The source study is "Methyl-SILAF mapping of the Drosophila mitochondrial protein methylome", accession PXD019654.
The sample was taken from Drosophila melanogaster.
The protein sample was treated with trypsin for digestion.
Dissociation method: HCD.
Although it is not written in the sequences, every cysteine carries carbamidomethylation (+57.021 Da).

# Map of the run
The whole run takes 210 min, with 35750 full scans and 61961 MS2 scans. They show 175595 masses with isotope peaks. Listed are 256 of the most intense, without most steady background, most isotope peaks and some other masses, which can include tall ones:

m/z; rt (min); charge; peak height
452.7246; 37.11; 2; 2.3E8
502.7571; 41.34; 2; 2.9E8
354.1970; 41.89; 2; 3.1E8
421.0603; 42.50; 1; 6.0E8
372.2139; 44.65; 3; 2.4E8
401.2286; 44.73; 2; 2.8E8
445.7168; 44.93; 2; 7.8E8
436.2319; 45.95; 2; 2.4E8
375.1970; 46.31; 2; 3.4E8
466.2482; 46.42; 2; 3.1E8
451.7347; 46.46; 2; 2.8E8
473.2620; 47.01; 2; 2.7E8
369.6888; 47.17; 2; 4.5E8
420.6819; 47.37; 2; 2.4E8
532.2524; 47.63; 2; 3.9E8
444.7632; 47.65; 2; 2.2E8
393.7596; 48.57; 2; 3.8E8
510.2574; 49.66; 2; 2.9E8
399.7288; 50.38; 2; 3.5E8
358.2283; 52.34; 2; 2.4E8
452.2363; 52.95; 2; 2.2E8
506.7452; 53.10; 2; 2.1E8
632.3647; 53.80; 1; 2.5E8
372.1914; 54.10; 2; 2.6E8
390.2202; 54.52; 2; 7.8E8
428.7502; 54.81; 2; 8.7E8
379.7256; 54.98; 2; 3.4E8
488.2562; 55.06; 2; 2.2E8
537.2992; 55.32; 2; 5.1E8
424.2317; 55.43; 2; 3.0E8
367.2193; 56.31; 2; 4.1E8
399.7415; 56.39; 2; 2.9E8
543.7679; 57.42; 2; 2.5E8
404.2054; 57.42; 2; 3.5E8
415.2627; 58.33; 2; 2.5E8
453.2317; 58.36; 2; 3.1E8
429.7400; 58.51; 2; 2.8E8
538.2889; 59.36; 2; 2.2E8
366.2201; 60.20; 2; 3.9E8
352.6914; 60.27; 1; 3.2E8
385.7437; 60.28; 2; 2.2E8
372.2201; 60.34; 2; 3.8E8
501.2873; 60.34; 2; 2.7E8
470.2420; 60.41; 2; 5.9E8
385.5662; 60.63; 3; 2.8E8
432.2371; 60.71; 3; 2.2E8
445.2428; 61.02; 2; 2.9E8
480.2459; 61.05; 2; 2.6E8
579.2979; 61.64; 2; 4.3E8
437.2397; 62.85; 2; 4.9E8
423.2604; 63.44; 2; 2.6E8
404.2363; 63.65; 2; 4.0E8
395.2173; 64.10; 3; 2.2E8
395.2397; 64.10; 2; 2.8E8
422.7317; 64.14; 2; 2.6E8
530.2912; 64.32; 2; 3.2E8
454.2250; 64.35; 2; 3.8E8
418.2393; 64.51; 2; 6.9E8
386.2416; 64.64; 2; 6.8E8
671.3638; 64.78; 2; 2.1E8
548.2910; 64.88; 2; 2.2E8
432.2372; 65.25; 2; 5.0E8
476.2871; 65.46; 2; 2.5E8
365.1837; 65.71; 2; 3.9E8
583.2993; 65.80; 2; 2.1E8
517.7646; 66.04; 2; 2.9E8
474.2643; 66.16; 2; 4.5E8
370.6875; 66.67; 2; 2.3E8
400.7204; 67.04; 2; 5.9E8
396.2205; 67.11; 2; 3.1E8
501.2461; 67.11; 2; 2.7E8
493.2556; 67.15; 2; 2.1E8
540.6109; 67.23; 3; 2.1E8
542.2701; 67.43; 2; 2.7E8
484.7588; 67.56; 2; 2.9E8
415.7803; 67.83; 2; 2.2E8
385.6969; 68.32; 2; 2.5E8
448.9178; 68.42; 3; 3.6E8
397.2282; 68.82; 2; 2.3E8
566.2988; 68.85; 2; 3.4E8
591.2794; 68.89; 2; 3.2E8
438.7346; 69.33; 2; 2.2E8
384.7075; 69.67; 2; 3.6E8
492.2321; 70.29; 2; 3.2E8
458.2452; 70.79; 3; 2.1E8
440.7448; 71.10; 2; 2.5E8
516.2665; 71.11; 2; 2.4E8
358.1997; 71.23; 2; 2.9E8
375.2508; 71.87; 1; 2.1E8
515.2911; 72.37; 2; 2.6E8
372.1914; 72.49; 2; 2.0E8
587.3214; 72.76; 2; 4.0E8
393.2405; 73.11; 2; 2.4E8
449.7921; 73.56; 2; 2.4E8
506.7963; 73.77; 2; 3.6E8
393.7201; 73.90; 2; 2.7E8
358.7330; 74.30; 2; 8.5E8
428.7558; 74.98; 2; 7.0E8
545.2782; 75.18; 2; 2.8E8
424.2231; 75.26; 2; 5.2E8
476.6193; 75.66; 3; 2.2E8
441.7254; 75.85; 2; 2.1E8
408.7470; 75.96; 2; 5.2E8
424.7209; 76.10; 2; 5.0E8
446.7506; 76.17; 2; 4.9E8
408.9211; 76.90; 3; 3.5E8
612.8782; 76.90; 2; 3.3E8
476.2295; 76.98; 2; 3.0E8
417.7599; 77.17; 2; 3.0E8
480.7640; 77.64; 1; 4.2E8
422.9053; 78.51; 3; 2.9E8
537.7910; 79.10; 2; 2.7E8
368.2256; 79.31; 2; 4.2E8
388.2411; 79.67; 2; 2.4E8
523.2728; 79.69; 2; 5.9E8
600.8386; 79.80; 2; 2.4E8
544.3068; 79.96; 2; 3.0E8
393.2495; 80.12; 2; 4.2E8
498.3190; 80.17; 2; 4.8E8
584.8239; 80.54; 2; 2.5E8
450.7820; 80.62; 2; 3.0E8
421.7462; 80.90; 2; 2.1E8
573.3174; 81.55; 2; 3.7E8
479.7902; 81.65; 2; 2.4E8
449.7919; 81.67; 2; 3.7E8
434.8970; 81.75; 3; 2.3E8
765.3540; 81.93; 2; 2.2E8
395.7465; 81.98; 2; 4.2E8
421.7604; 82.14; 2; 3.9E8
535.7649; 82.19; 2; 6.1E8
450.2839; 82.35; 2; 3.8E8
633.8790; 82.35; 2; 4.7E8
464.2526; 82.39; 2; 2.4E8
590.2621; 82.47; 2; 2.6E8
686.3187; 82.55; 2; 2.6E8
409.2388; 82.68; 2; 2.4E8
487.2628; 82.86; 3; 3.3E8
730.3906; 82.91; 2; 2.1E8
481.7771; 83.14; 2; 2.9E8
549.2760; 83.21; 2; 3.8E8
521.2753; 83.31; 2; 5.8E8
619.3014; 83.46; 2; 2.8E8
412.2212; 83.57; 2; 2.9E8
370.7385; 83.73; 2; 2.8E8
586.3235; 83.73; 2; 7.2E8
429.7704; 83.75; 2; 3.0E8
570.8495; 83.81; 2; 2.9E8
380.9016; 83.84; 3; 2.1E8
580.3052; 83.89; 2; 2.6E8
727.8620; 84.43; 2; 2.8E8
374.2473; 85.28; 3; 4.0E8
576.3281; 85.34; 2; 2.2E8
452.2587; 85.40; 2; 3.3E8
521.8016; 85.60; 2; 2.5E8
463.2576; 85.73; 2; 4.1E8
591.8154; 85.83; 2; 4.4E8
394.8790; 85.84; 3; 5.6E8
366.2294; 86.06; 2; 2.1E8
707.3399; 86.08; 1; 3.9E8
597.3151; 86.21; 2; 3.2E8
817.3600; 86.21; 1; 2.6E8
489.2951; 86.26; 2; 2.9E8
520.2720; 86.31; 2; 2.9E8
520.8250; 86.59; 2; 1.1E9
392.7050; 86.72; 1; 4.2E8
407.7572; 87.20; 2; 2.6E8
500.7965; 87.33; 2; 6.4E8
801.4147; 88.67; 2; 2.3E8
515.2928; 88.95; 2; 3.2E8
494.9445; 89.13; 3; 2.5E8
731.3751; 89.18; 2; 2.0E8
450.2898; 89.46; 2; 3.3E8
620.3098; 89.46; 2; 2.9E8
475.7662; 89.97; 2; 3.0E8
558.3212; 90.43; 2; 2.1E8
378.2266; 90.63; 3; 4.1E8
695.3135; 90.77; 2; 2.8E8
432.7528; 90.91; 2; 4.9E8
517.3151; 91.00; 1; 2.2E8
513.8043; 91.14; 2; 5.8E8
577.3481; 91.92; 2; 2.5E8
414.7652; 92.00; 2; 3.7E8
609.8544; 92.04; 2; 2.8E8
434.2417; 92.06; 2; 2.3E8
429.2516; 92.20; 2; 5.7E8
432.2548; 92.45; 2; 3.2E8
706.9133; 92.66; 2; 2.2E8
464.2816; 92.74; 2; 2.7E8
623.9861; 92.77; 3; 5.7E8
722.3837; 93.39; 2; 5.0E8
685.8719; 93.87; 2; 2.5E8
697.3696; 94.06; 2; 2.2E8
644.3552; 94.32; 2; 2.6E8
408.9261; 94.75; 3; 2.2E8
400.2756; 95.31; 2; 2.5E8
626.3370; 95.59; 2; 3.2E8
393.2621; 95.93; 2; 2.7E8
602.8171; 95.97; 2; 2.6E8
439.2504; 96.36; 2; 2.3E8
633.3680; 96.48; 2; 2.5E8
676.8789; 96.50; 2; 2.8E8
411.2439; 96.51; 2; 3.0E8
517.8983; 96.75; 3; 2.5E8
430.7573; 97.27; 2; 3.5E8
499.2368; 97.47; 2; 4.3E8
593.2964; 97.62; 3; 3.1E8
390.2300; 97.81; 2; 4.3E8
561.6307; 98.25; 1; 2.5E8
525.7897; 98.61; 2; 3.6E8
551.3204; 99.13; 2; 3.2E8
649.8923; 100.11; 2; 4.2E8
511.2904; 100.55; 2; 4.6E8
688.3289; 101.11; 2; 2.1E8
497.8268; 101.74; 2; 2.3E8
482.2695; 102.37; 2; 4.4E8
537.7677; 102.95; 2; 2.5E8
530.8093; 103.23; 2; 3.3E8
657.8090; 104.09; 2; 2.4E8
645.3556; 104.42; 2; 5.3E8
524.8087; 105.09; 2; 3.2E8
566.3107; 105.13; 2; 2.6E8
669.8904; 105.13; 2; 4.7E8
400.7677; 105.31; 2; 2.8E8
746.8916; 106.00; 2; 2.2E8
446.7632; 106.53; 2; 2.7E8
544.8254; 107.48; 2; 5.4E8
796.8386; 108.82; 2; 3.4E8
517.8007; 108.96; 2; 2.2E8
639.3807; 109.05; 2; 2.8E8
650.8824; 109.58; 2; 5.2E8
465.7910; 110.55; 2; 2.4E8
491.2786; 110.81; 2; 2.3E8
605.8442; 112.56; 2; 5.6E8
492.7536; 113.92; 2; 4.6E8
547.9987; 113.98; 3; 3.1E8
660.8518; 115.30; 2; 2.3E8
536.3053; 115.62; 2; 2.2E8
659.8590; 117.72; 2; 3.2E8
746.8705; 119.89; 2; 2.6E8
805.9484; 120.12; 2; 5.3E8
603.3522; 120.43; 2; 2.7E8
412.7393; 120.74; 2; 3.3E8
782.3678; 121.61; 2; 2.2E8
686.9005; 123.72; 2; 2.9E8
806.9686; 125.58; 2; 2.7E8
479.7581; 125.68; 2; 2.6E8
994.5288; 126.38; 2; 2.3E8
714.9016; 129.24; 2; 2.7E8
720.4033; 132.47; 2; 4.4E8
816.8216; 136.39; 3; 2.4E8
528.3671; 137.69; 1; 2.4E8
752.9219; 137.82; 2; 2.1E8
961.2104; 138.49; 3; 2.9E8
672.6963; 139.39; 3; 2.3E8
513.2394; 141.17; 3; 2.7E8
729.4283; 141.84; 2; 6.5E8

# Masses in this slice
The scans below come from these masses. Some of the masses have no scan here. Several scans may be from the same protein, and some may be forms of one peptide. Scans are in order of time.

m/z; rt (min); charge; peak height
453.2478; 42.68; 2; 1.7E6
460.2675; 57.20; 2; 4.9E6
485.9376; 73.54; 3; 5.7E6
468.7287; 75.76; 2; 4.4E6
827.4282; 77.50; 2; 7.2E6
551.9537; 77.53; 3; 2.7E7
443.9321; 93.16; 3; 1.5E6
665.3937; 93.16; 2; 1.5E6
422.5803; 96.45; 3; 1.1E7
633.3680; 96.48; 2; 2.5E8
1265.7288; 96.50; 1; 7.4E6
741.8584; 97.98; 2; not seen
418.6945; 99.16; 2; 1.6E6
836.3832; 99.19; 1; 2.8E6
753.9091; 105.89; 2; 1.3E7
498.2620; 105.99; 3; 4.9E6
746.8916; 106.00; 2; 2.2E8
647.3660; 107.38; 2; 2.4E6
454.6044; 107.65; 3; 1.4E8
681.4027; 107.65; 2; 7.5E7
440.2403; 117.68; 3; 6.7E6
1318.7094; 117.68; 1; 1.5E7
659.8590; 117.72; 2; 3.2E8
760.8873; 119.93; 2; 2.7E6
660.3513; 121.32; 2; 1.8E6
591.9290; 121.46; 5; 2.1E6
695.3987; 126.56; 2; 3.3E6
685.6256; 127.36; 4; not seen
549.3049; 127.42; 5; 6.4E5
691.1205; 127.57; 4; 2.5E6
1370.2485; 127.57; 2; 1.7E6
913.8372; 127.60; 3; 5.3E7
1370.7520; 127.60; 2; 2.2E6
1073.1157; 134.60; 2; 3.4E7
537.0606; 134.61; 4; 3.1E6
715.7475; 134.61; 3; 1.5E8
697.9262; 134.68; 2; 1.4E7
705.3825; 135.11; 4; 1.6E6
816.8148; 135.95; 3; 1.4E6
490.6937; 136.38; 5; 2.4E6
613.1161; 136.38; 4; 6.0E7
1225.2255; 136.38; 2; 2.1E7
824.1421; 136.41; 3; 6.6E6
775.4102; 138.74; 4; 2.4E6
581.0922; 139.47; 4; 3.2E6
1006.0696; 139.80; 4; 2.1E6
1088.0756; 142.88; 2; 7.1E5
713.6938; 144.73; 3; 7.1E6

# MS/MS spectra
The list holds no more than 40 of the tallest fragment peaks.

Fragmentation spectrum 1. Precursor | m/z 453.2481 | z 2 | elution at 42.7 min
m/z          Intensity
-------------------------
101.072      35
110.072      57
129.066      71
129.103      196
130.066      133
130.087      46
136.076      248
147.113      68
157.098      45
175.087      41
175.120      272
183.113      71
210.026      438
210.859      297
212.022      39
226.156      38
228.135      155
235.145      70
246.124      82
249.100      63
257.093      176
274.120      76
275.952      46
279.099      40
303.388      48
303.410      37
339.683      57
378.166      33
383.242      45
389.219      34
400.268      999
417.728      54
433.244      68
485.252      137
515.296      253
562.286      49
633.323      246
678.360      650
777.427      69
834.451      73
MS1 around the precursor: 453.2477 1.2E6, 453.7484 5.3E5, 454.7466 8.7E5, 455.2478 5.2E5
Fragment matches:
101.072  a2
129.066  b2
129.103  internal GV-CO
136.076  imm. Y
157.098  internal GV
175.120  y1
226.156  internal PK
228.135  b3
279.099  internal YD
339.683  y5(2+)
378.166  internal VYD
383.242  y3-NH3
389.219  y6(2+)
400.268  y3
417.728  y7(2+)
515.296  y4
678.360  y5
777.427  y6
834.451  y7
Proposed peptide: AGVYDPKR
Certainty: 99%
Competing matches: none
Protein: Malate dehydrogenase, mitochondrial (Mdh2, Q9VEB1)

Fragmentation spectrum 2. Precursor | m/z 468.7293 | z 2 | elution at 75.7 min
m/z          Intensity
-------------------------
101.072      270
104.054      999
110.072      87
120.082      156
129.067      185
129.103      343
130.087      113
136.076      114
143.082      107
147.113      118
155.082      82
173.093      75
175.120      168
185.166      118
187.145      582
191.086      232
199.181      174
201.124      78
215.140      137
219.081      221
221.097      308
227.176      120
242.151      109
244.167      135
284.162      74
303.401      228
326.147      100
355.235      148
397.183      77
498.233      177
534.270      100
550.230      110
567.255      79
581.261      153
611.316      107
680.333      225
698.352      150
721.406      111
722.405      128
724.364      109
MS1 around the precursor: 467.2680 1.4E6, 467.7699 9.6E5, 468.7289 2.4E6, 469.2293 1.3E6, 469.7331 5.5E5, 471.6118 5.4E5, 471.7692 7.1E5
Fragment matches:
101.072  a2
104.054  imm. M
129.067  b2
221.097  y2
326.147  b5-H2O
397.183  b6-H2O
498.233  b7-H2O
611.316  b8-H2O
680.333  y7
698.352  b9-H2O
Proposed peptide: AGAGSATLSMA
Certainty: 70%
Competing matches: none
Protein: Malate dehydrogenase, mitochondrial (Mdh2, Q9VEB1), if the peptide is right

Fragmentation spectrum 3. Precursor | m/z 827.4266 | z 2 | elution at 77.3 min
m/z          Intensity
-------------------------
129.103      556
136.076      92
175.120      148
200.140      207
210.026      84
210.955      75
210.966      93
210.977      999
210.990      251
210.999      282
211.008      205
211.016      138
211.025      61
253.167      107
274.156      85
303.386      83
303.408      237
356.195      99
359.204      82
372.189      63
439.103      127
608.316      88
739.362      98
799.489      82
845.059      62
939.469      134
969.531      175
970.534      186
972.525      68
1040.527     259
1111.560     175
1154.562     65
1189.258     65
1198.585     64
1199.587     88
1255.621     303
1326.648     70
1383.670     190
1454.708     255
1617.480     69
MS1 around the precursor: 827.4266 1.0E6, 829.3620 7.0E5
Fragment matches:
136.076  imm. Y
175.120  y1
200.140  b2
253.167  b3-H2O
608.316  y6
739.362  y7
939.469  y9
1040.527  y10
1111.560  y11
1198.585  y12
1199.587  y12 iso1
1255.621  y13
1326.648  y14
1383.670  y15
1454.708  y16
Proposed peptide: AKAGAGSATLSMAYAGAR
Certainty: 99%
Competing matches: none
Protein: Malate dehydrogenase, mitochondrial (Mdh2, Q9VEB1)

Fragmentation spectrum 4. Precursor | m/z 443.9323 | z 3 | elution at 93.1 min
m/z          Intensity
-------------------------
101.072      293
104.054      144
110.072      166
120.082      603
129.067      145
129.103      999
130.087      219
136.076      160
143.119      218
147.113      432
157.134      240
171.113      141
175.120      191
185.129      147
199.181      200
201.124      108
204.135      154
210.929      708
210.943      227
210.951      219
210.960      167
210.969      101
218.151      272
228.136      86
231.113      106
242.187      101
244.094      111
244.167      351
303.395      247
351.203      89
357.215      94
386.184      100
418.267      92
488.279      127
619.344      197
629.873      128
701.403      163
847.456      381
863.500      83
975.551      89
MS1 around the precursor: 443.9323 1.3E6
Fragment matches:
101.072  a2
129.067  b2
129.103  y1-H2O
130.087  y1-NH3
147.113  y1
201.124  y2-NH3
218.151  y2
357.215  internal IKD
418.267  y4
488.279  y9(2+)
619.344  y6
629.873  y12(2+)
847.456  y8
975.551  y9
Proposed peptide: AGIIKDISNSIAK
Certainty: 99%
Competing matches: none
Protein: Malate dehydrogenase, mitochondrial (Mdh2, Q9VEB1)

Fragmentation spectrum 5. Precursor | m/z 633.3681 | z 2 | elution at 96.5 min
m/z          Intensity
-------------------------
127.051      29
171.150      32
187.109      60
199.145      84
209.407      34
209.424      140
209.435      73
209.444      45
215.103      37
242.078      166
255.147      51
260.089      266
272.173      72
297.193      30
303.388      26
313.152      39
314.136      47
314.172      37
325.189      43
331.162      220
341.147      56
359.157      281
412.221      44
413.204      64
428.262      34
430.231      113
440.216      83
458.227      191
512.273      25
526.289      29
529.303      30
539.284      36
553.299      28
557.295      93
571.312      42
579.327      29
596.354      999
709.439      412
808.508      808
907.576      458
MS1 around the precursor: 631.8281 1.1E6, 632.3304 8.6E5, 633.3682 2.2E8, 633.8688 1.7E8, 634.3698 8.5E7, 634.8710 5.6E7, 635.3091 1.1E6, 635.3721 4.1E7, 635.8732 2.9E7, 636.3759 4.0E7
Fragment matches:
127.051  b2-H2O
171.150  internal VV-CO
187.109  internal DV-CO
199.145  internal VV
215.103  internal DV
242.078  b3-H2O
255.147  y2-NH3
260.089  b3
272.173  y2
314.172  internal DVV
325.189  internal PAGV
331.162  a4
341.147  b4-H2O
359.157  b4
428.262  y4
430.231  a5
440.216  b5-H2O
458.227  b5
529.303  a6
539.284  b6-H2O
557.295  b6
579.327  y6-NH3
596.354  y6
709.439  y7
808.508  y8
907.576  y9
Proposed peptide: GSDVVVIPAGVPR
Certainty: 99%
Competing matches: none
Protein: Malate dehydrogenase, mitochondrial (Mdh2, Q9VEB1)

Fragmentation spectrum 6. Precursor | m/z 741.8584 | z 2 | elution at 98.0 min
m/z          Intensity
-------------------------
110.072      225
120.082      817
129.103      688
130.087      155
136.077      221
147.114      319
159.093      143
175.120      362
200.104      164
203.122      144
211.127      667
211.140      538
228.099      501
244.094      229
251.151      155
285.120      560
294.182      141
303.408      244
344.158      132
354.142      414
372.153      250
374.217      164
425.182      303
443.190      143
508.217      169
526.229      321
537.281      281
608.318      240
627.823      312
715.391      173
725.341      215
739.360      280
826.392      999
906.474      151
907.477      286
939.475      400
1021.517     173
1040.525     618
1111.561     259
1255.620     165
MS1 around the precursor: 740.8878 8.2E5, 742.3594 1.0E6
Compared with scan 3, the neutral mass is about 171.14 Da lighter. Shared peaks include scan 3's y1, y6, y7, y9, y10, y11 and y13.
Fragment matches:
136.077  imm. Y
175.120  y1
200.104  a3
228.099  b3
285.120  b4
344.158  a5
354.142  b5-H2O
372.153  b5
374.217  y4
425.182  b6-H2O
443.190  b6
526.229  b7-H2O
537.281  y5
608.318  y6
739.360  y7
826.392  y8
939.475  y9
1040.525  y10
1111.561  y11
1255.620  y13
Proposed peptide: [Formyl]-AGAGSATLSMAYAGAR
Certainty: 90%
Competing matches: none
Protein: Malate dehydrogenase, mitochondrial (Mdh2, Q9VEB1)

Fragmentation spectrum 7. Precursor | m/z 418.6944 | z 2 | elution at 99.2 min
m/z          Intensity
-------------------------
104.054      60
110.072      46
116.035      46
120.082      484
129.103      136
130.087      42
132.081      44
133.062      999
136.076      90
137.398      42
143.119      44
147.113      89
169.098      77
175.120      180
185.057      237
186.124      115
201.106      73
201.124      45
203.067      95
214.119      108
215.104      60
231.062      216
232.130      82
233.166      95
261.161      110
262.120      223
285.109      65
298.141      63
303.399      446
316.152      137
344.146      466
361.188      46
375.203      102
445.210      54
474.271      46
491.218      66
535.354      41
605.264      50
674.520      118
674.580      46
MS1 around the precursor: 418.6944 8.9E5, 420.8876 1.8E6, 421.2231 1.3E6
Fragment matches:
116.035  y1-NH3
120.082  imm. F
133.062  y1
203.067  a2
214.119  y2-H2O
215.104  y2-NH3
231.062  b2
232.130  y2
233.166  internal LF-CO
261.161  internal LF
262.120  internal FN
316.152  a3
344.146  b3
361.188  internal FNV
375.203  internal LFN
474.271  internal LFNV
491.218  b4
605.264  b5
Proposed peptide: DDLFNVN
Certainty: 95%
Competing matches: none
Protein: Malate dehydrogenase, mitochondrial (Mdh2, Q9VEB1)

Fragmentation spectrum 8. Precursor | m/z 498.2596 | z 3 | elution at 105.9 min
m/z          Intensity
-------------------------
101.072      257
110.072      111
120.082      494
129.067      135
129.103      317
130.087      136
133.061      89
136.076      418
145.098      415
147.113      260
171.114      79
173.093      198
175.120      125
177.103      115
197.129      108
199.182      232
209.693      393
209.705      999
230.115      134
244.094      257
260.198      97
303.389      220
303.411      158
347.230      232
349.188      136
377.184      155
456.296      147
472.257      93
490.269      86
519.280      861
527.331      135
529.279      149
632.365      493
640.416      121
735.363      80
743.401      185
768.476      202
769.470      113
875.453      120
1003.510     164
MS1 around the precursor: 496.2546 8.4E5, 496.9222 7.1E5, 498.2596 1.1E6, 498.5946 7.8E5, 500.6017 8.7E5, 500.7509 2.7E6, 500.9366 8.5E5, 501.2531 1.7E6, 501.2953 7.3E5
Fragment matches:
101.072  imm. Q
120.082  imm. F
129.067  internal AG
129.103  y1-H2O
130.087  y1-NH3
145.098  a2
147.113  y1
171.114  internal IG
173.093  b2
230.115  b3
244.094  internal DQ
260.198  y2
347.230  y3
349.188  a4
377.184  b4
472.257  b5-H2O
490.269  b5
519.280  y5
529.279  b6-H2O
632.365  y6
743.401  y7-NH3
875.453  y8
1003.510  y10
Proposed peptide: TAGFIGADQLGDSLK
Certainty: 90%
Competing matches: none
Protein: Malate dehydrogenase, mitochondrial (Mdh2, Q9VEB1)

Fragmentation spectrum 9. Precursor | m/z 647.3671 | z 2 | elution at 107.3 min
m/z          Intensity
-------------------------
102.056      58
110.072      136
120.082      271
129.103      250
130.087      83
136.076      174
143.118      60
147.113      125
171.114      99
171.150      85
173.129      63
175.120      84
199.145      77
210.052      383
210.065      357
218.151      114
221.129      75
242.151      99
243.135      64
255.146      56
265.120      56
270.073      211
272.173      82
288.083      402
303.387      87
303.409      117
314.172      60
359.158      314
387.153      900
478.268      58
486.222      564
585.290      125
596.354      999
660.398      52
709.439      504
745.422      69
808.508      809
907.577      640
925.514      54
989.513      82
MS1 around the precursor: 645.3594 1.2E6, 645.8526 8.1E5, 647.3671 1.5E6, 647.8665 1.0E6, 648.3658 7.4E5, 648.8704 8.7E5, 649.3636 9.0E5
Compared with scan 5, this peptide measures about 28.00 Da heavier. The peaks in common include that scan's y2, y6, y7, y8 and y9. Shifted by that mass: scan 5's b3 to 288.083, b4 to 387.153, b5 to 486.222, b6 to 585.290.
Fragment matches:
171.150  internal VV-CO
175.120  y1
199.145  internal VV
255.146  y2-NH3
270.073  b3-H2O
272.173  y2
288.083  b3
314.172  internal DVV
359.158  a4
387.153  b4
486.222  b5
585.290  b6
596.354  y6
709.439  y7
808.508  y8
907.577  y9
Proposed peptide: [Formyl]-GSDVVVIPAGVPR
Certainty: 85%
Competing matches: none
Protein: Malate dehydrogenase, mitochondrial (Mdh2, Q9VEB1)

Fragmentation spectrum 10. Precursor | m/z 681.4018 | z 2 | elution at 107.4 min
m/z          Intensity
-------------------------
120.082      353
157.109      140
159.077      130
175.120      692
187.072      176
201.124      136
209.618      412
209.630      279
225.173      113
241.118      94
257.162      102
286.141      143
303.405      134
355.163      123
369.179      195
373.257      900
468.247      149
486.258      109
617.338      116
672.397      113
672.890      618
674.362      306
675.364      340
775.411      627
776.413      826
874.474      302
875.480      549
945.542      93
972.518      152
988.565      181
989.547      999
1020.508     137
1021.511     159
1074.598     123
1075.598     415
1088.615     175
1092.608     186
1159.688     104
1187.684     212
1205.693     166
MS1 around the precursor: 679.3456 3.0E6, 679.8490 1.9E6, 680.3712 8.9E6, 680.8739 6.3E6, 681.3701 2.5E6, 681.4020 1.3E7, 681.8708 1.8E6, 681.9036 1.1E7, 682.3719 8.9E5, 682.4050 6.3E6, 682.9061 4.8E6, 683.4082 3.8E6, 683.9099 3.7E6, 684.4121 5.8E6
Fragment matches:
120.082  imm. F
157.109  y1-H2O
175.120  y1
257.162  y2-NH3
373.257  y3
672.397  precursor-H2O(2+)
672.890  precursor-NH3(2+)
945.542  y9
972.518  b9-NH3
989.547  b9
1074.598  y10-H2O
1088.615  b10
1092.608  y10
1159.688  a11
1187.684  b11
1205.693  y11
Proposed peptide: RLFGVSTLDVVR
Certainty: 99%
Competing matches: none
Protein: Malate dehydrogenase, mitochondrial (Mdh2, Q9VEB1)

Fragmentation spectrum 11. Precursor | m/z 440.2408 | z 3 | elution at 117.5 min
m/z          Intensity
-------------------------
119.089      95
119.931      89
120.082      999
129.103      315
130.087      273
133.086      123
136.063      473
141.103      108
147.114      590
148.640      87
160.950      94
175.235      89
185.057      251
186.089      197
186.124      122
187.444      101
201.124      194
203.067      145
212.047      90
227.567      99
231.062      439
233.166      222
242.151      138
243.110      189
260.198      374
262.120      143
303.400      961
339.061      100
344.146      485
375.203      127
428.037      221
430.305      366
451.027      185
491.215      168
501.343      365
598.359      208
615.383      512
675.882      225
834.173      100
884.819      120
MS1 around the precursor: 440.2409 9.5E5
Relative to scan 7, the neutral mass is about 482.33 Da heavier. The peaks in common include scan 7's b2, b3 and b4. Moved by the same mass: scan 7's y1 to 615.383 (y6 here).
Fragment matches:
120.082  imm. F
129.103  y1-H2O
130.087  y1-NH3
147.114  y1
186.089  internal NA
203.067  a2
231.062  b2
242.151  internal AGI
243.110  internal NAG
260.198  y2
262.120  internal FN
344.146  b3
375.203  internal LFN
430.305  y4
491.215  b4
501.343  y5
598.359  y6-NH3
615.383  y6
Proposed peptide: DDLFNVNAGIIK
Certainty: 99%
Competing matches: none
Protein: Malate dehydrogenase, mitochondrial (Mdh2, Q9VEB1)

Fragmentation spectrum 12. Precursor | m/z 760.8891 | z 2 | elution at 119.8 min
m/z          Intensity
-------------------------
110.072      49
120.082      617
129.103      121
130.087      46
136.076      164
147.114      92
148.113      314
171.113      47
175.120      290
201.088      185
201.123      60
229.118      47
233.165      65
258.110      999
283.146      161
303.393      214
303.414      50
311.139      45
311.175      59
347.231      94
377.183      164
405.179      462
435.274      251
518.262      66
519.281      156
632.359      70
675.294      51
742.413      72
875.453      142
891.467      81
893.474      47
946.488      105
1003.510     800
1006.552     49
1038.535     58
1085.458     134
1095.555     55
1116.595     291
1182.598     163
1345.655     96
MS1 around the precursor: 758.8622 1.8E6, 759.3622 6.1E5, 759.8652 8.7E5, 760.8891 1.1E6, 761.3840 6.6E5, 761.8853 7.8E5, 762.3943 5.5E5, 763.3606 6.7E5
Compared with scan 8, this peptide measures about 28.01 Da heavier. Recurring here: scan 8's y1, y3, y5, y6, y8 and y10.
Fragment matches:
120.082  imm. F
129.103  y1-H2O
130.087  y1-NH3
147.114  y1
171.113  internal IG
201.088  b2
201.123  internal SL
258.110  b3
347.231  y3
377.183  a4
405.179  b4
518.262  b5
519.281  y5
632.359  y6
742.413  y7-H2O
875.453  y8
946.488  y9
1003.510  y10
1116.595  y11
Proposed peptide: [Formyl]-TAGFIGADQLGDSLK
Certainty: 90%
Competing matches: none
Protein: Malate dehydrogenase, mitochondrial (Mdh2, Q9VEB1)

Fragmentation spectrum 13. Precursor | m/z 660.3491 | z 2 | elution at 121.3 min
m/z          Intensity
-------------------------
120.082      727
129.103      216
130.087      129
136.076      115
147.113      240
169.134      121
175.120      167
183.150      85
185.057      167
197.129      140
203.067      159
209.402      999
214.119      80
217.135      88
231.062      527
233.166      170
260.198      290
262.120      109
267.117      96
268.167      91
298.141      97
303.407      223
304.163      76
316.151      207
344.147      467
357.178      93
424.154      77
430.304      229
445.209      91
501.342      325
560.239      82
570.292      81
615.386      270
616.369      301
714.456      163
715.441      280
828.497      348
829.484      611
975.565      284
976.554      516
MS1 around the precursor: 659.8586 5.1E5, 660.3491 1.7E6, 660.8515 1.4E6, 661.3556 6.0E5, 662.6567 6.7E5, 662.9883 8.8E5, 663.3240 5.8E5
Relative to scan 11, this peptide measures about 0.98 Da heavier. The peaks in common include scan 11's b2, b3, y1, y2, y4, y5 and y6.
Fragment matches:
120.082  imm. F
129.103  y1-H2O
130.087  y1-NH3
147.113  y1
203.067  a2
214.119  internal VN
231.062  b2
260.198  y2
316.151  a3
344.147  b3
430.304  y4
501.342  y5
615.386  y6
714.456  y7
829.484  y8
976.554  y9
Proposed peptide: DDLFN[Deamidated]VNAGIIK
Certainty: 55%
Competing matches: DDLFNVN[Deamidated]AGIIK 40%
Too few site-determining ions to place the modification firmly.
Protein: Malate dehydrogenase, mitochondrial (Mdh2, Q9VEB1)

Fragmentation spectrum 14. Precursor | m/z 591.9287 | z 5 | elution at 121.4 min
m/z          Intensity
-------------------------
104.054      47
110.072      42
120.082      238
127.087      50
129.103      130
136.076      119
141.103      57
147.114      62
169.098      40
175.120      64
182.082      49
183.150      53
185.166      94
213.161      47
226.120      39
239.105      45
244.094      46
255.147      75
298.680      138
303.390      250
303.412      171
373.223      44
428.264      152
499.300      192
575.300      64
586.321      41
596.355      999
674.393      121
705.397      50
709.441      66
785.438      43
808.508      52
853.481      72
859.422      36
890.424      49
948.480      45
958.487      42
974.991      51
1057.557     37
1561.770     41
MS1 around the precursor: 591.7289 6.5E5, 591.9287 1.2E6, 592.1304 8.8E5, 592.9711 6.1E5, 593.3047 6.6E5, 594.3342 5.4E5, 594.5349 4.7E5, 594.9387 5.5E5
Fragment matches:
120.082  imm. F
141.103  internal PA-CO
169.098  internal PA
175.120  y1
185.166  internal VI-CO
213.161  internal VI
226.120  internal PAG
244.094  internal DQ
255.147  y2-NH3
298.680  y6(2+)
428.264  y4
499.300  y5
596.355  y6
705.397  b7
709.441  y7
808.508  y8
948.480  b10
974.991  b20(2+)
Proposed peptide: SKTAGFIGADQLGDSLKGSDVVVIPAGVPR picked at isotope +1
Certainty: 90%
Competing matches: none
Protein: Malate dehydrogenase, mitochondrial (Mdh2, Q9VEB1)

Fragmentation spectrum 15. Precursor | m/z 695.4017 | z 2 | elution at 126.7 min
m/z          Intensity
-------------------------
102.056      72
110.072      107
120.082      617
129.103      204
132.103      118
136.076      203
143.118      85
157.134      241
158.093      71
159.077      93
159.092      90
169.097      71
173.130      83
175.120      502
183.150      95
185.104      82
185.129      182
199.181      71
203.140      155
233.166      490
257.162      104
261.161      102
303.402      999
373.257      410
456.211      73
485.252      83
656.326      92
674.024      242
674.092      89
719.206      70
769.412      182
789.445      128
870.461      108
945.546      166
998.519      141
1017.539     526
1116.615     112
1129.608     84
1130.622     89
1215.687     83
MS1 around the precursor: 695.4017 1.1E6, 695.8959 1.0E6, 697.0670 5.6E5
Against scan 10, the neutral mass is about 28.00 Da heavier. Shared peaks include that scan's y1, y3 and y9. Shifted by that mass: that scan's b9 to 1017.539, b10 to 1116.615, b11 to 1215.687.
Fragment matches:
120.082  imm. F
158.093  y1-NH3
175.120  y1
185.104  b1
257.162  y2-NH3
373.257  y3
485.252  b4-NH3
789.445  y7
945.546  y9
1017.539  b9
1116.615  b10
1215.687  b11
Proposed peptide: [Formyl]-RLFGVSTLDVVR
Certainty: 85%
Competing matches: none
Protein: Malate dehydrogenase, mitochondrial (Mdh2, Q9VEB1)

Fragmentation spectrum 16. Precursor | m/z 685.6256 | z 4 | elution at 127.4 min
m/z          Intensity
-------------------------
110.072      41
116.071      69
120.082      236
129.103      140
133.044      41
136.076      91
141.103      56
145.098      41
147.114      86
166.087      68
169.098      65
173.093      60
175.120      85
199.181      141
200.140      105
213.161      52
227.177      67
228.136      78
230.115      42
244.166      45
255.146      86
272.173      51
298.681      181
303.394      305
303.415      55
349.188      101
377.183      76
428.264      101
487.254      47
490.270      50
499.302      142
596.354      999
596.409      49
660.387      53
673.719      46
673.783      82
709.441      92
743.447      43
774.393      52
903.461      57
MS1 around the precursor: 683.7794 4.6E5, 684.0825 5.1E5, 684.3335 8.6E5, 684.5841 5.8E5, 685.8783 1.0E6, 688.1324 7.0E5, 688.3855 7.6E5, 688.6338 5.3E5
Compared with scan 8, this peptide measures about 1246.72 Da heavier. Recurring here: scan 8's b2, b3, b4 and b5.
Fragment matches:
120.082  imm. F
141.103  internal PA-CO
145.098  a2
169.098  internal PA
173.093  b2
175.120  y1
213.161  internal VI
228.136  internal AGV
230.115  b3
255.146  y2-NH3
272.173  y2
298.681  y6(2+)
349.188  a4
377.183  b4
428.264  y4
490.270  b5
499.302  y5
596.354  y6
709.441  y7
Proposed peptide: TAGFIGADQLGDSLKGSDVVVIPAGVPR
Certainty: 90%
Competing matches: none
Protein: Malate dehydrogenase, mitochondrial (Mdh2, Q9VEB1)

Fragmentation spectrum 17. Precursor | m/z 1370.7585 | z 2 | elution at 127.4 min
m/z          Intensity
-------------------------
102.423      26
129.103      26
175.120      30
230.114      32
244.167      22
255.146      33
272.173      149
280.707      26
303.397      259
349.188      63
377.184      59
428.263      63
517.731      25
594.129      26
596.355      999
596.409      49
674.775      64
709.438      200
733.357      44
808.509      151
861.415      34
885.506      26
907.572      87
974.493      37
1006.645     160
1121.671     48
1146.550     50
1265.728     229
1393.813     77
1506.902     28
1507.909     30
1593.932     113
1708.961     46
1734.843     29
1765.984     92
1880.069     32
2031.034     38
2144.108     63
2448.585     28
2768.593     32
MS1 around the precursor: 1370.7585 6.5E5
Fragment matches:
175.120  y1
230.114  b3
255.146  y2-NH3
272.173  y2
349.188  a4
377.184  b4
428.263  y4
596.355  y6
709.438  y7
733.357  b8
808.509  y8
861.415  b9
907.572  y9
974.493  b10
1006.645  y10
1121.671  y11
1146.550  b12
1265.728  y13
1393.813  y14
1506.902  y15
1507.909  y15 iso1
1593.932  y16
1708.961  y17
1765.984  y18
2031.034  b21
2144.108  b22
Proposed peptide: TAGFIGADQLGDSLKGSDVVVIPAGVPR picked at isotope +1
Certainty: 90%
Competing matches: none
Protein: Malate dehydrogenase, mitochondrial (Mdh2, Q9VEB1)

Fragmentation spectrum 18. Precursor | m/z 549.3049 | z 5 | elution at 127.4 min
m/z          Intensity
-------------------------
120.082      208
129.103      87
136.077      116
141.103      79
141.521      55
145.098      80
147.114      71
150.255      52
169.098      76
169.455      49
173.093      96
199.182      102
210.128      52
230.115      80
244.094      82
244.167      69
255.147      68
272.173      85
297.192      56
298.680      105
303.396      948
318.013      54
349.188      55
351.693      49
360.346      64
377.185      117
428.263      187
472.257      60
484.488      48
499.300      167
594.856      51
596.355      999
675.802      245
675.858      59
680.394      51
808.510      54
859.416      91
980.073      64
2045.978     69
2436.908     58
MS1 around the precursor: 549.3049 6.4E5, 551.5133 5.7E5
Fragment matches:
120.082  imm. F
141.103  internal PA-CO
145.098  a2
169.098  internal PA
173.093  b2
230.115  b3
244.094  internal DQ
255.147  y2-NH3
272.173  y2
298.680  y6(2+)
349.188  a4
377.185  b4
428.263  y4
472.257  b5-H2O
499.300  y5
596.355  y6
808.510  y8
Proposed peptide: TAGFIGADQLGDSLKGSDVVVIPAGVPR picked at isotope +3
Certainty: 90%
Competing matches: none
Protein: Malate dehydrogenase, mitochondrial (Mdh2, Q9VEB1)

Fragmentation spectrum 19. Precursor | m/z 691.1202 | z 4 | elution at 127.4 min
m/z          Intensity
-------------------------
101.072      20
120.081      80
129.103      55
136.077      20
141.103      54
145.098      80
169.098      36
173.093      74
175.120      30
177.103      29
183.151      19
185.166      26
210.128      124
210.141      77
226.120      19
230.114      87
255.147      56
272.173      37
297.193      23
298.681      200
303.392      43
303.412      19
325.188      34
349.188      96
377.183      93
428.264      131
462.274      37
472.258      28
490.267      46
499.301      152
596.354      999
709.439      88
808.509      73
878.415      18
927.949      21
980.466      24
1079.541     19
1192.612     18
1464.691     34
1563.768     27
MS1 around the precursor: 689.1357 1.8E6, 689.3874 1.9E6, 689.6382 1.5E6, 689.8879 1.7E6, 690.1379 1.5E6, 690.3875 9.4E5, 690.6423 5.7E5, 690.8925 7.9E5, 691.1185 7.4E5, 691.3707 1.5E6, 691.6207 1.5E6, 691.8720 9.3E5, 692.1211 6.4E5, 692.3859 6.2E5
Fragment matches:
101.072  imm. Q
120.081  imm. F
141.103  internal PA-CO
145.098  a2
169.098  internal PA
173.093  b2
175.120  y1
226.120  internal PAG
230.114  b3
255.147  y2-NH3
272.173  y2
298.681  y6(2+)
325.188  internal PAGV
349.188  a4
377.183  b4
428.264  y4
462.274  a5
472.258  b5-H2O
490.267  b5
499.301  y5
596.354  y6
709.439  y7
808.509  y8
878.415  b18(2+)
927.949  b19(2+)
Proposed peptide: TAGFIGADQLGDSLKGSDVVVIPAGVPR plus a sodium ion in place of a proton (+21.982 Da), site not determined
Certainty: 40%
Competing matches: none
Protein: Malate dehydrogenase, mitochondrial (Mdh2, Q9VEB1), if the peptide is right

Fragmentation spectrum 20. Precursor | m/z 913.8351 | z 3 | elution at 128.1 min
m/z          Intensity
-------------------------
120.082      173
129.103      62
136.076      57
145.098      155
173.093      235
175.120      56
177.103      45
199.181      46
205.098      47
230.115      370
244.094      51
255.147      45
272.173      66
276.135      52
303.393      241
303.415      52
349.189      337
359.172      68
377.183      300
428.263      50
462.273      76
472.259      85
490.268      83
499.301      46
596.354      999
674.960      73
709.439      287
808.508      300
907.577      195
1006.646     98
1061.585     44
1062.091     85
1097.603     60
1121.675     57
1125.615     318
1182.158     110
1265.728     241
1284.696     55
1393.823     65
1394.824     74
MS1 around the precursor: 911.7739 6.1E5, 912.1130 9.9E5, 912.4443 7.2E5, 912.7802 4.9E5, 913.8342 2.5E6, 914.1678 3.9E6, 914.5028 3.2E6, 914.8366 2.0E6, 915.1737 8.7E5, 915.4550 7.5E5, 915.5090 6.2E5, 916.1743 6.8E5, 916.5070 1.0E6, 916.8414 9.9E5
The same neutral mass as scan 16, in a different charge state. The peaks in common include scan 16's b4, b5, y1, y2, y4, y5, y6 and y7.
Fragment matches:
120.082  imm. F
145.098  a2
173.093  b2
175.120  y1
177.103  internal GF-CO
205.098  internal GF
230.115  b3
244.094  internal DQ
255.147  y2-NH3
272.173  y2
276.135  internal AGF
349.189  a4
359.172  b4-H2O
377.183  b4
428.263  y4
462.273  a5
472.259  b5-H2O
490.268  b5
499.301  y5
596.354  y6
709.439  y7
808.508  y8
907.577  y9
1006.646  y10
1061.585  y21(2+)
1062.091  y21(2+) iso1
1121.675  y11
1125.615  y23(2+)
1182.158  y24(2+)
1265.728  y13
1393.823  y14
1394.824  y14 iso1
Proposed peptide: TAGFIGADQLGDSLKGSDVVVIPAGVPR
Certainty: 99%
Competing matches: none
Protein: Malate dehydrogenase, mitochondrial (Mdh2, Q9VEB1)

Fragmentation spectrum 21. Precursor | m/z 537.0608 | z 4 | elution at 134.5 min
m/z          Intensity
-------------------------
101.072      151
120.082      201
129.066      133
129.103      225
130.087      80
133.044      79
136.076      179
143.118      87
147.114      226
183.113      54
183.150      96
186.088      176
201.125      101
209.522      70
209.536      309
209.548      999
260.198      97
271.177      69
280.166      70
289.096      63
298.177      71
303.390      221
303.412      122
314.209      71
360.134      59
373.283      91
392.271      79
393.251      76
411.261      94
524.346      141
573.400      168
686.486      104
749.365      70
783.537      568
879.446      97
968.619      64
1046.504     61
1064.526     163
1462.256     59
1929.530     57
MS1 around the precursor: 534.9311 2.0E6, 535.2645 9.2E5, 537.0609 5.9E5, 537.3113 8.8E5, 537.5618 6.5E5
Fragment matches:
101.072  imm. Q
129.103  y1-H2O
130.087  y1-NH3
133.044  imm. C(cam)
136.076  imm. Y
147.114  y1
186.088  internal AGG
260.198  y2
280.166  internal PLS-H2O
289.096  internal CGA
298.177  internal PLS
314.209  internal LSL
360.134  internal CGAA
373.283  y3
392.271  y7(2+)
411.261  internal PLSL
524.346  internal PLSLL
573.400  y5
686.486  y6
783.537  y7
879.446  b8
968.619  y9
1064.526  b11
Proposed peptide: YKVTVCGAAGGIGQPLSLLLK
Certainty: 90%
Competing matches: none
Protein: Malate dehydrogenase, mitochondrial (Mdh2, Q9VEB1)

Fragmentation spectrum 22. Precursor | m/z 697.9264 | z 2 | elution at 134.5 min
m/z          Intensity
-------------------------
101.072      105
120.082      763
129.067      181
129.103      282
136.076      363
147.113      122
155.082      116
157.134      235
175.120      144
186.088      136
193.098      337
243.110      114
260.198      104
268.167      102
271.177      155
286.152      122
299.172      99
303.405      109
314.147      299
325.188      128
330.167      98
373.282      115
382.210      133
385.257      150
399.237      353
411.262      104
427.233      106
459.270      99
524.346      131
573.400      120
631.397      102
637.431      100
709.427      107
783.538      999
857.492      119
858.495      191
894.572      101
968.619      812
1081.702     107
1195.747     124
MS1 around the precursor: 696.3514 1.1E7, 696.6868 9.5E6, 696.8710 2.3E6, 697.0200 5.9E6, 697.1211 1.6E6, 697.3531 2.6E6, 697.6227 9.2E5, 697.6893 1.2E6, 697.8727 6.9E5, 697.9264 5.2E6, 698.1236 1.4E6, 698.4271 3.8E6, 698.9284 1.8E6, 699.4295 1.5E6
Compared with scan 21, this peptide measures about 750.38 Da lighter. Recurring here: that scan's y1, y2, y3, y5, y7 and y9. Moved by the same mass: that scan's b8 to 129.067 (b2 here), b11 to 314.147 (b5 here).
Fragment matches:
101.072  a2
129.067  b2
129.103  y1-H2O
147.113  y1
186.088  internal GQ
260.198  y2
286.152  a5
299.172  internal IGQ
314.147  b5
373.282  y3
399.237  a6
411.262  internal PLSL
427.233  b6
524.346  internal PLSLL
573.400  y5
637.431  internal PLSLLL
783.538  y7
894.572  y8-NH3
968.619  y9
1081.702  y10
1195.747  y12
Proposed peptide: GAAGGIGQPLSLLLK
Certainty: 99%
Competing matches: none
Protein: Malate dehydrogenase, mitochondrial (Mdh2, Q9VEB1)

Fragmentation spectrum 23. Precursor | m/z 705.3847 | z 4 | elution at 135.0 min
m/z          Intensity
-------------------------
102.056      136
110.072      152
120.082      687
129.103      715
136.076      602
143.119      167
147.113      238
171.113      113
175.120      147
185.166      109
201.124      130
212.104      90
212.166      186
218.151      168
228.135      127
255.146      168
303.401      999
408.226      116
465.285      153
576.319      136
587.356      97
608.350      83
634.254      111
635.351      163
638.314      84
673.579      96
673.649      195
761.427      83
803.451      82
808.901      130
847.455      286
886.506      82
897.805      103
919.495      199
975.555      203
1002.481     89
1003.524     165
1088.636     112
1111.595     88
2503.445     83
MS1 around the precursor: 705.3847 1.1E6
Fragment matches:
120.082  imm. F
129.103  y1-H2O
147.113  y1
201.124  y2-NH3
218.151  y2
638.314  b11(2+)
808.901  b15(2+)
847.455  y8
975.555  y9
1088.636  y10
Proposed peptide: KPGMTRDDLFNVNAGIIKDISNSIAK picked at isotope +1
Certainty: 90%
Competing matches: none
Protein: Malate dehydrogenase, mitochondrial (Mdh2, Q9VEB1)

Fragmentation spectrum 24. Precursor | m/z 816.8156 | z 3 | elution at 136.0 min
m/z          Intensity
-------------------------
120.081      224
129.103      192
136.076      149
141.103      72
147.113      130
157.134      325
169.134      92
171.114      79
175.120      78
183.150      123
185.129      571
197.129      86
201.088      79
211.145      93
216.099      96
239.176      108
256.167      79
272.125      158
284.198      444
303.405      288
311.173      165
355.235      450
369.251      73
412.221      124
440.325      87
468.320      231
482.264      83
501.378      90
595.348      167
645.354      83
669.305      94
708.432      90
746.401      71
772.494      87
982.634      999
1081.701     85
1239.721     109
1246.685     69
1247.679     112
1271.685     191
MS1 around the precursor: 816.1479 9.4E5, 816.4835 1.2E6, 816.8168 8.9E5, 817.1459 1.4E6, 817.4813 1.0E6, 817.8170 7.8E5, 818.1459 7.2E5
Fragment matches:
129.103  y1-H2O
147.113  y1
157.134  a2
169.134  internal PV-CO
171.114  internal VA
183.150  internal PI-CO
185.129  b2
197.129  internal PV
201.088  internal AE
211.145  internal PI
216.099  internal TN
256.167  internal IAA
272.125  internal AAE
284.198  b3
311.173  internal NPV
355.235  b4
412.221  internal TNPV
440.325  a5
468.320  b5
482.264  internal PIAAE
501.378  y4
595.348  internal PIAAEI
772.494  y7
982.634  y9
1081.701  y10
Proposed peptide: ALVAIITNPVNTCVPIAAEILKK
Certainty: 90%
Competing matches: none
Protein: Malate dehydrogenase, mitochondrial (Mdh2, Q9VEB1)

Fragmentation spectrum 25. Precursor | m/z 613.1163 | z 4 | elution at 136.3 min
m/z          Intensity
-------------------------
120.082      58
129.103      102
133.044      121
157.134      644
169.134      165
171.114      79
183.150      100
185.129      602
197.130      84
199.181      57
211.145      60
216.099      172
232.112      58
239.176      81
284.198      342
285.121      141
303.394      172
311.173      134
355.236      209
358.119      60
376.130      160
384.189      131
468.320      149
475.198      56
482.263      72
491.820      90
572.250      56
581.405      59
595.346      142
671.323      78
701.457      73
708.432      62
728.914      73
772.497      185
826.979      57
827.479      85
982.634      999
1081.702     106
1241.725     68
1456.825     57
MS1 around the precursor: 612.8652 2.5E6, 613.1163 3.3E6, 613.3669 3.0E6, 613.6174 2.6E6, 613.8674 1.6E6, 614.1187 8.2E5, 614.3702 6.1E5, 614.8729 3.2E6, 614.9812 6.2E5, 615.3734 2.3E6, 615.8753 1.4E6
Fragment matches:
129.103  y1-H2O
133.044  imm. C(cam)
157.134  a2
169.134  internal PV-CO
171.114  internal VA
183.150  internal PI-CO
185.129  b2
197.130  internal PV
211.145  internal PI
216.099  internal TN
284.198  b3
311.173  internal NPV
355.236  b4
358.119  internal NTC-H2O
376.130  internal NTC
468.320  b5
475.198  internal VNTC
482.263  internal PIAAE
491.820  y9(2+)
572.250  internal PVNTC
581.405  b6
595.346  internal PIAAEI
671.323  internal PVNTCV
701.457  y6
728.914  y13(2+)
772.497  y7
826.979  y15(2+)
827.479  y15(2+) iso1
982.634  y9
1081.702  y10
1241.725  y11
1456.825  y13
Proposed peptide: ALVAIITNPVNTCVPIAAEILKK picked at isotope +1
Certainty: 98%
Competing matches: none
Protein: Malate dehydrogenase, mitochondrial (Mdh2, Q9VEB1)

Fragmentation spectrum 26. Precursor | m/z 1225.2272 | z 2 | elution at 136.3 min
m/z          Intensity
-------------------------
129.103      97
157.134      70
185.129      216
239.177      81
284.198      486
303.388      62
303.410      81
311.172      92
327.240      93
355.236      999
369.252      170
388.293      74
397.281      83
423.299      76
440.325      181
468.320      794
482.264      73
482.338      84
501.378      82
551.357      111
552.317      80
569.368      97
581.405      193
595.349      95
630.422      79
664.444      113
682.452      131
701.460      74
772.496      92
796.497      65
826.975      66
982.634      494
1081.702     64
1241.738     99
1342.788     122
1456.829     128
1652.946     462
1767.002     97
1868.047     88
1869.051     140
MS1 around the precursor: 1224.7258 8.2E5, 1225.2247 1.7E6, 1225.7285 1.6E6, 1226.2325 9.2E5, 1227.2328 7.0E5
Fragment matches:
129.103  y1-H2O
157.134  a2
185.129  b2
284.198  b3
311.172  internal NPV
327.240  a4
355.236  b4
388.293  y3
397.281  internal LVAI
440.325  a5
468.320  b5
482.264  internal PIAAE
501.378  y4
581.405  b6
595.349  internal PIAAEI
630.422  y5
664.444  b7-H2O
682.452  b7
701.460  y6
772.496  y7
796.497  b8
826.975  y15(2+)
982.634  y9
1081.702  y10
1241.738  y11
1342.788  y12
1456.829  y13
1652.946  y15
1767.002  y16
1868.047  y17
1869.051  y17 iso1
Proposed peptide: ALVAIITNPVNTCVPIAAEILKK picked at isotope +1
Certainty: 99%
Competing matches: none
Protein: Malate dehydrogenase, mitochondrial (Mdh2, Q9VEB1)

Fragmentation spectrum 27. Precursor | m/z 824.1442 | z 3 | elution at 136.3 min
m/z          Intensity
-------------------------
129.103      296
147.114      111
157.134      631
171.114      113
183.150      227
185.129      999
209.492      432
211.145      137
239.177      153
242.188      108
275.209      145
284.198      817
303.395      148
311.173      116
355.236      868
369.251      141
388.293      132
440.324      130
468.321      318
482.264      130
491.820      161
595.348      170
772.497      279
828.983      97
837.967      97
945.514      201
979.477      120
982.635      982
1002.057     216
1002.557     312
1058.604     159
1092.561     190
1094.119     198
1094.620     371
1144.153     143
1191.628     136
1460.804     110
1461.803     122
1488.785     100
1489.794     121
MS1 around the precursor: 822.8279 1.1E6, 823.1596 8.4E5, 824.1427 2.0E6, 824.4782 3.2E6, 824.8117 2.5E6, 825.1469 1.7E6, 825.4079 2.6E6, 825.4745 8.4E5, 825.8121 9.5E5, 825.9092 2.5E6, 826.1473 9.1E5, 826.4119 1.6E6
Fragment matches: none made
Proposed peptide: not identified

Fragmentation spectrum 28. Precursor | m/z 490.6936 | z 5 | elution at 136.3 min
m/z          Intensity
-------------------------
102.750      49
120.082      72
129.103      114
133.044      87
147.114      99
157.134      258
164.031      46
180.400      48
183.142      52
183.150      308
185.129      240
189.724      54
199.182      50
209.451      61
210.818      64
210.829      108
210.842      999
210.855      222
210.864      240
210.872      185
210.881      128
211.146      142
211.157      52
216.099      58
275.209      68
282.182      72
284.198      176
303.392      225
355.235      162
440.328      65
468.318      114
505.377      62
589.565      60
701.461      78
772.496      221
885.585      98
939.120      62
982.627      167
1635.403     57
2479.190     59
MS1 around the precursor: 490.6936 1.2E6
Fragment matches:
129.103  y1-H2O
133.044  imm. C(cam)
147.114  y1
157.134  a2
185.129  b2
275.209  y2
282.182  internal PIA
284.198  b3
355.235  b4
440.328  a5
468.318  b5
701.461  y6
772.496  y7
885.585  y8
982.627  y9
Proposed peptide: ALVAIITNPVNTCVPIAAEILKK picked at isotope +1
Certainty: 85%
Competing matches: none
Protein: Malate dehydrogenase, mitochondrial (Mdh2, Q9VEB1)

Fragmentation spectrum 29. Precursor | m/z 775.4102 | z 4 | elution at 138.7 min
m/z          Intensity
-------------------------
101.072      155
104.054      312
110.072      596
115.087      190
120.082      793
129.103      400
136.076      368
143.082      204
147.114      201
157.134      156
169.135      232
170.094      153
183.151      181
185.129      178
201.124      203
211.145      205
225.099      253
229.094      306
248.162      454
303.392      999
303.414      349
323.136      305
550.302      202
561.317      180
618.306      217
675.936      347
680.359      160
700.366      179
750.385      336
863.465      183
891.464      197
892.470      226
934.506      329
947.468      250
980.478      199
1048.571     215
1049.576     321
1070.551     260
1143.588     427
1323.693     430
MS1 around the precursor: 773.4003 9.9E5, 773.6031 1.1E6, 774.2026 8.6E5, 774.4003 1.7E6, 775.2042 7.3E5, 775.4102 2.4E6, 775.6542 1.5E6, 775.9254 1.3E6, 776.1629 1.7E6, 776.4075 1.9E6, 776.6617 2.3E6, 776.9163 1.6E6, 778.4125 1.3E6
Fragment matches:
101.072  a1
110.072  imm. H
129.103  y1-H2O
136.076  imm. Y
147.114  y1
225.099  b2-H2O
248.162  y2
323.136  b3-NH3
700.366  y6
750.385  b7-H2O
863.465  b8-H2O
934.506  b9-H2O
1048.571  b10-NH3
1070.551  y10
1143.588  b22(2+)
1323.693  y13
Proposed peptide: QNPLVTDLALYD[Dehydrated]IVHTPGVAADLSHIDTK
Certainty: 25%
Competing matches: QNPLVTDLALYDIVHT[Dehydrated]PGVAADLSHIDTK 10%
Too few site-determining ions to place the modification firmly.
Protein: Malate dehydrogenase, mitochondrial (Mdh2, Q9VEB1), if the peptide is right

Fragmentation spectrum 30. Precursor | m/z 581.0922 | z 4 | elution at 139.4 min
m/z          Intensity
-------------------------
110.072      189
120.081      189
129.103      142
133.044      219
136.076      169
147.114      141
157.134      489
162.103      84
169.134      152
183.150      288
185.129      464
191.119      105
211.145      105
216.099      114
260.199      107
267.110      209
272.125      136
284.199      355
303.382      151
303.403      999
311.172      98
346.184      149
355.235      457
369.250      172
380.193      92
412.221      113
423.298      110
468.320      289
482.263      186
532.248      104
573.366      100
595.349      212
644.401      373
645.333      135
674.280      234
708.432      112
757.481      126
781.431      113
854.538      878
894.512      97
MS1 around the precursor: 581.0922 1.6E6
Fragment matches:
129.103  y1-H2O
133.044  imm. C(cam)
147.114  y1
157.134  a2
183.150  internal PI-CO
185.129  b2
211.145  internal PI
216.099  internal TN
260.199  y2
272.125  internal AAE
284.199  b3
311.172  internal NPV
355.235  b4
412.221  internal TNPV
468.320  b5
482.263  internal PIAAE
573.366  y5
595.349  internal PIAAEI
644.401  y6
757.481  y7
854.538  y8
Proposed peptide: ALVAIITNPVNTCVPIAAEILK picked at isotope +1
Certainty: 90%
Competing matches: none
Protein: Malate dehydrogenase, mitochondrial (Mdh2, Q9VEB1)

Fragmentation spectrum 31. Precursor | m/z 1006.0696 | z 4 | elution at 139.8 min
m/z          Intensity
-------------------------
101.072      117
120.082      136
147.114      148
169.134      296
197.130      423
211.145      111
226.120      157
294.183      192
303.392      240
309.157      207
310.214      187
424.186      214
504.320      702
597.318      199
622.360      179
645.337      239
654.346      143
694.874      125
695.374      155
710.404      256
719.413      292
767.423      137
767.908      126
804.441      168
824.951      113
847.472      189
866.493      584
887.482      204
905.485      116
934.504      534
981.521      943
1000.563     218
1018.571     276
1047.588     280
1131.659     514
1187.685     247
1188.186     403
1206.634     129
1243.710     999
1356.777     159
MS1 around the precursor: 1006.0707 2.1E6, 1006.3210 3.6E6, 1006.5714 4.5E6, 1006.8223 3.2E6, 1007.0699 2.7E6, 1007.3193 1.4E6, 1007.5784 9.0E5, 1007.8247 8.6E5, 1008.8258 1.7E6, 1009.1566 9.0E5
Fragment matches:
101.072  imm. Q
120.082  imm. F
147.114  y1
169.134  internal PV-CO
197.130  internal PV
211.145  internal IP
226.120  internal PQ
294.183  y2
310.214  internal IPV
504.320  y4
597.318  b6
622.360  y11(2+)
645.337  b13-H2O(2+)
654.346  b13(2+)
694.874  b14-H2O(2+)
695.374  b14-H2O(2+) iso1
710.404  b7
719.413  y6
767.423  b8
767.908  b15(2+)
847.472  y7
866.493  b9
934.504  y8
981.521  b10
1047.588  y9
1187.685  y23(2+)
1188.186  y23(2+) iso1
1206.634  b12
1243.710  y11
Proposed peptide: AFIGHALGVDPQTVQIPVIGGHSGVTILPVLSQSQPLFK
Certainty: 90%
Competing matches: none
Protein: Malate dehydrogenase, mitochondrial (Mdh2, Q9VEB1)

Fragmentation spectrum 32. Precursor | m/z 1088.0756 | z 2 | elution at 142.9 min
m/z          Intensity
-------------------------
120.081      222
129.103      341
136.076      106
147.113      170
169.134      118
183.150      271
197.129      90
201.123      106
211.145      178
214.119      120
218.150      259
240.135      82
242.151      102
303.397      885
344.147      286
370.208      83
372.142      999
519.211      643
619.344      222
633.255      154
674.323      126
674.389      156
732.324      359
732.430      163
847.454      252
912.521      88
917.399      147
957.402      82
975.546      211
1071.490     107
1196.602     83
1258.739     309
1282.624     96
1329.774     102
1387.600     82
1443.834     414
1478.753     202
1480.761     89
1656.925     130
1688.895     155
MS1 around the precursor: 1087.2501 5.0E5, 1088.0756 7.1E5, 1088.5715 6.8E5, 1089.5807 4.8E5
Compared with scan 4, this peptide measures about 845.36 Da heavier. Shared peaks include scan 4's y1, y2, y6, y8 and y9.
Fragment matches:
120.081  imm. F
129.103  y1-H2O
147.113  y1
201.123  y2-NH3
214.119  internal NV
218.150  y2
242.151  internal AGI
344.147  a3
372.142  b3
519.211  b4
619.344  y6
633.255  b5
732.324  b6
732.430  y7
847.454  y8
917.399  b8
957.402  b9-NH3
975.546  y9
1258.739  y12
1329.774  y13
1443.834  y14
1656.925  y16
Proposed peptide: [Formyl]-DDLFNVNAGIIKDISNSIAK
Certainty: 90%
Competing matches: none
Protein: Malate dehydrogenase, mitochondrial (Mdh2, Q9VEB1)

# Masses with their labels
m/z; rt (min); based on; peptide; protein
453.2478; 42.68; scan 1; AGVYDPKR; Mdh2
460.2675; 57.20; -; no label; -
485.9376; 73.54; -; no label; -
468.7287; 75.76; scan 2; AGAGSATLSMA (uncertain); Mdh2, if the peptide is right
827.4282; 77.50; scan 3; AKAGAGSATLSMAYAGAR; Mdh2
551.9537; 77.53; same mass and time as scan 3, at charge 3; AKAGAGSATLSMAYAGAR; Mdh2
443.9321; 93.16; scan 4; AGIIKDISNSIAK; Mdh2
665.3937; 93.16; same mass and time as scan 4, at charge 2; AGIIKDISNSIAK; Mdh2
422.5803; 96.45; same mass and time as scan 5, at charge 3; GSDVVVIPAGVPR; Mdh2
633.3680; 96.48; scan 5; GSDVVVIPAGVPR; Mdh2
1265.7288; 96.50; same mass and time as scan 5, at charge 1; GSDVVVIPAGVPR; Mdh2
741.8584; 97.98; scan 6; [Formyl]-AGAGSATLSMAYAGAR; Mdh2
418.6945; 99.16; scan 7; DDLFNVN; Mdh2
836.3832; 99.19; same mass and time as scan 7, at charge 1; DDLFNVN; Mdh2
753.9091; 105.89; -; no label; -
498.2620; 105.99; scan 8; TAGFIGADQLGDSLK; Mdh2
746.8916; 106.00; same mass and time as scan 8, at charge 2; TAGFIGADQLGDSLK; Mdh2
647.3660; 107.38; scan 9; [Formyl]-GSDVVVIPAGVPR; Mdh2
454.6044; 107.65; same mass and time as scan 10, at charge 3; RLFGVSTLDVVR; Mdh2
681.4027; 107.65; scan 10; RLFGVSTLDVVR; Mdh2
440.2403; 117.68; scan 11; DDLFNVNAGIIK; Mdh2
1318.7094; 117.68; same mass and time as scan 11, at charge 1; DDLFNVNAGIIK; Mdh2
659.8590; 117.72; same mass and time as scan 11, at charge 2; DDLFNVNAGIIK; Mdh2
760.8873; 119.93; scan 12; [Formyl]-TAGFIGADQLGDSLK; Mdh2
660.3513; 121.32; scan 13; DDLFN[Deamidated]VNAGIIK (site uncertain); Mdh2
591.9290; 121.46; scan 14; SKTAGFIGADQLGDSLKGSDVVVIPAGVPR picked at isotope +1; Mdh2
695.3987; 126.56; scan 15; [Formyl]-RLFGVSTLDVVR; Mdh2
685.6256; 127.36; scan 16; TAGFIGADQLGDSLKGSDVVVIPAGVPR; Mdh2
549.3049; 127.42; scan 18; TAGFIGADQLGDSLKGSDVVVIPAGVPR picked at isotope +3; Mdh2
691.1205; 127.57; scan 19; TAGFIGADQLGDSLKGSDVVVIPAGVPR, carrying a sodium ion in place of a proton (+21.982 Da) at an undetermined site (only a guess); Mdh2, if the peptide is right
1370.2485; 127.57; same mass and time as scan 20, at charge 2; TAGFIGADQLGDSLKGSDVVVIPAGVPR; Mdh2
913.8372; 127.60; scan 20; TAGFIGADQLGDSLKGSDVVVIPAGVPR; Mdh2
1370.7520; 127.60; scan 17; TAGFIGADQLGDSLKGSDVVVIPAGVPR picked at isotope +1; Mdh2
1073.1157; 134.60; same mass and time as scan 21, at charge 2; YKVTVCGAAGGIGQPLSLLLK; Mdh2
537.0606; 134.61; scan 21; YKVTVCGAAGGIGQPLSLLLK; Mdh2
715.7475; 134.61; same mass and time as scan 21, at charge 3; YKVTVCGAAGGIGQPLSLLLK; Mdh2
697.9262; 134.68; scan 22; GAAGGIGQPLSLLLK; Mdh2
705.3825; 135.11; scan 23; KPGMTRDDLFNVNAGIIKDISNSIAK picked at isotope +1; Mdh2
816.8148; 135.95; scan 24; ALVAIITNPVNTCVPIAAEILKK; Mdh2
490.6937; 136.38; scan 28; ALVAIITNPVNTCVPIAAEILKK picked at isotope +1; Mdh2
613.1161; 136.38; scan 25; ALVAIITNPVNTCVPIAAEILKK picked at isotope +1; Mdh2
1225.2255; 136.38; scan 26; ALVAIITNPVNTCVPIAAEILKK picked at isotope +1; Mdh2
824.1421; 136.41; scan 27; no label; -
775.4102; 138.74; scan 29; QNPLVTDLALYD[Dehydrated]IVHTPGVAADLSHIDTK (only a guess); Mdh2, if the peptide is right
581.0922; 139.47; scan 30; ALVAIITNPVNTCVPIAAEILK picked at isotope +1; Mdh2
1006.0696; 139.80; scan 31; AFIGHALGVDPQTVQIPVIGGHSGVTILPVLSQSQPLFK; Mdh2
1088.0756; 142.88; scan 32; [Formyl]-DDLFNVNAGIIKDISNSIAK; Mdh2
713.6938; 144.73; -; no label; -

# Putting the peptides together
- Scans 1, 3, 4, 5, 6, 7, 8, 9, 10, 11, 12, 13, 14, 15, 16, 17, 18, 20, 21, 22, 23, 24, 25, 26, 28, 30, 31 and 32: 18 peptides of Malate dehydrogenase, mitochondrial (Mdh2, Q9VEB1). These scans cover residues 25-45, 75-130, 135-176, 179-217 and 240-257 of its 336 residues. Scans 2, 19 and 29 may belong here too.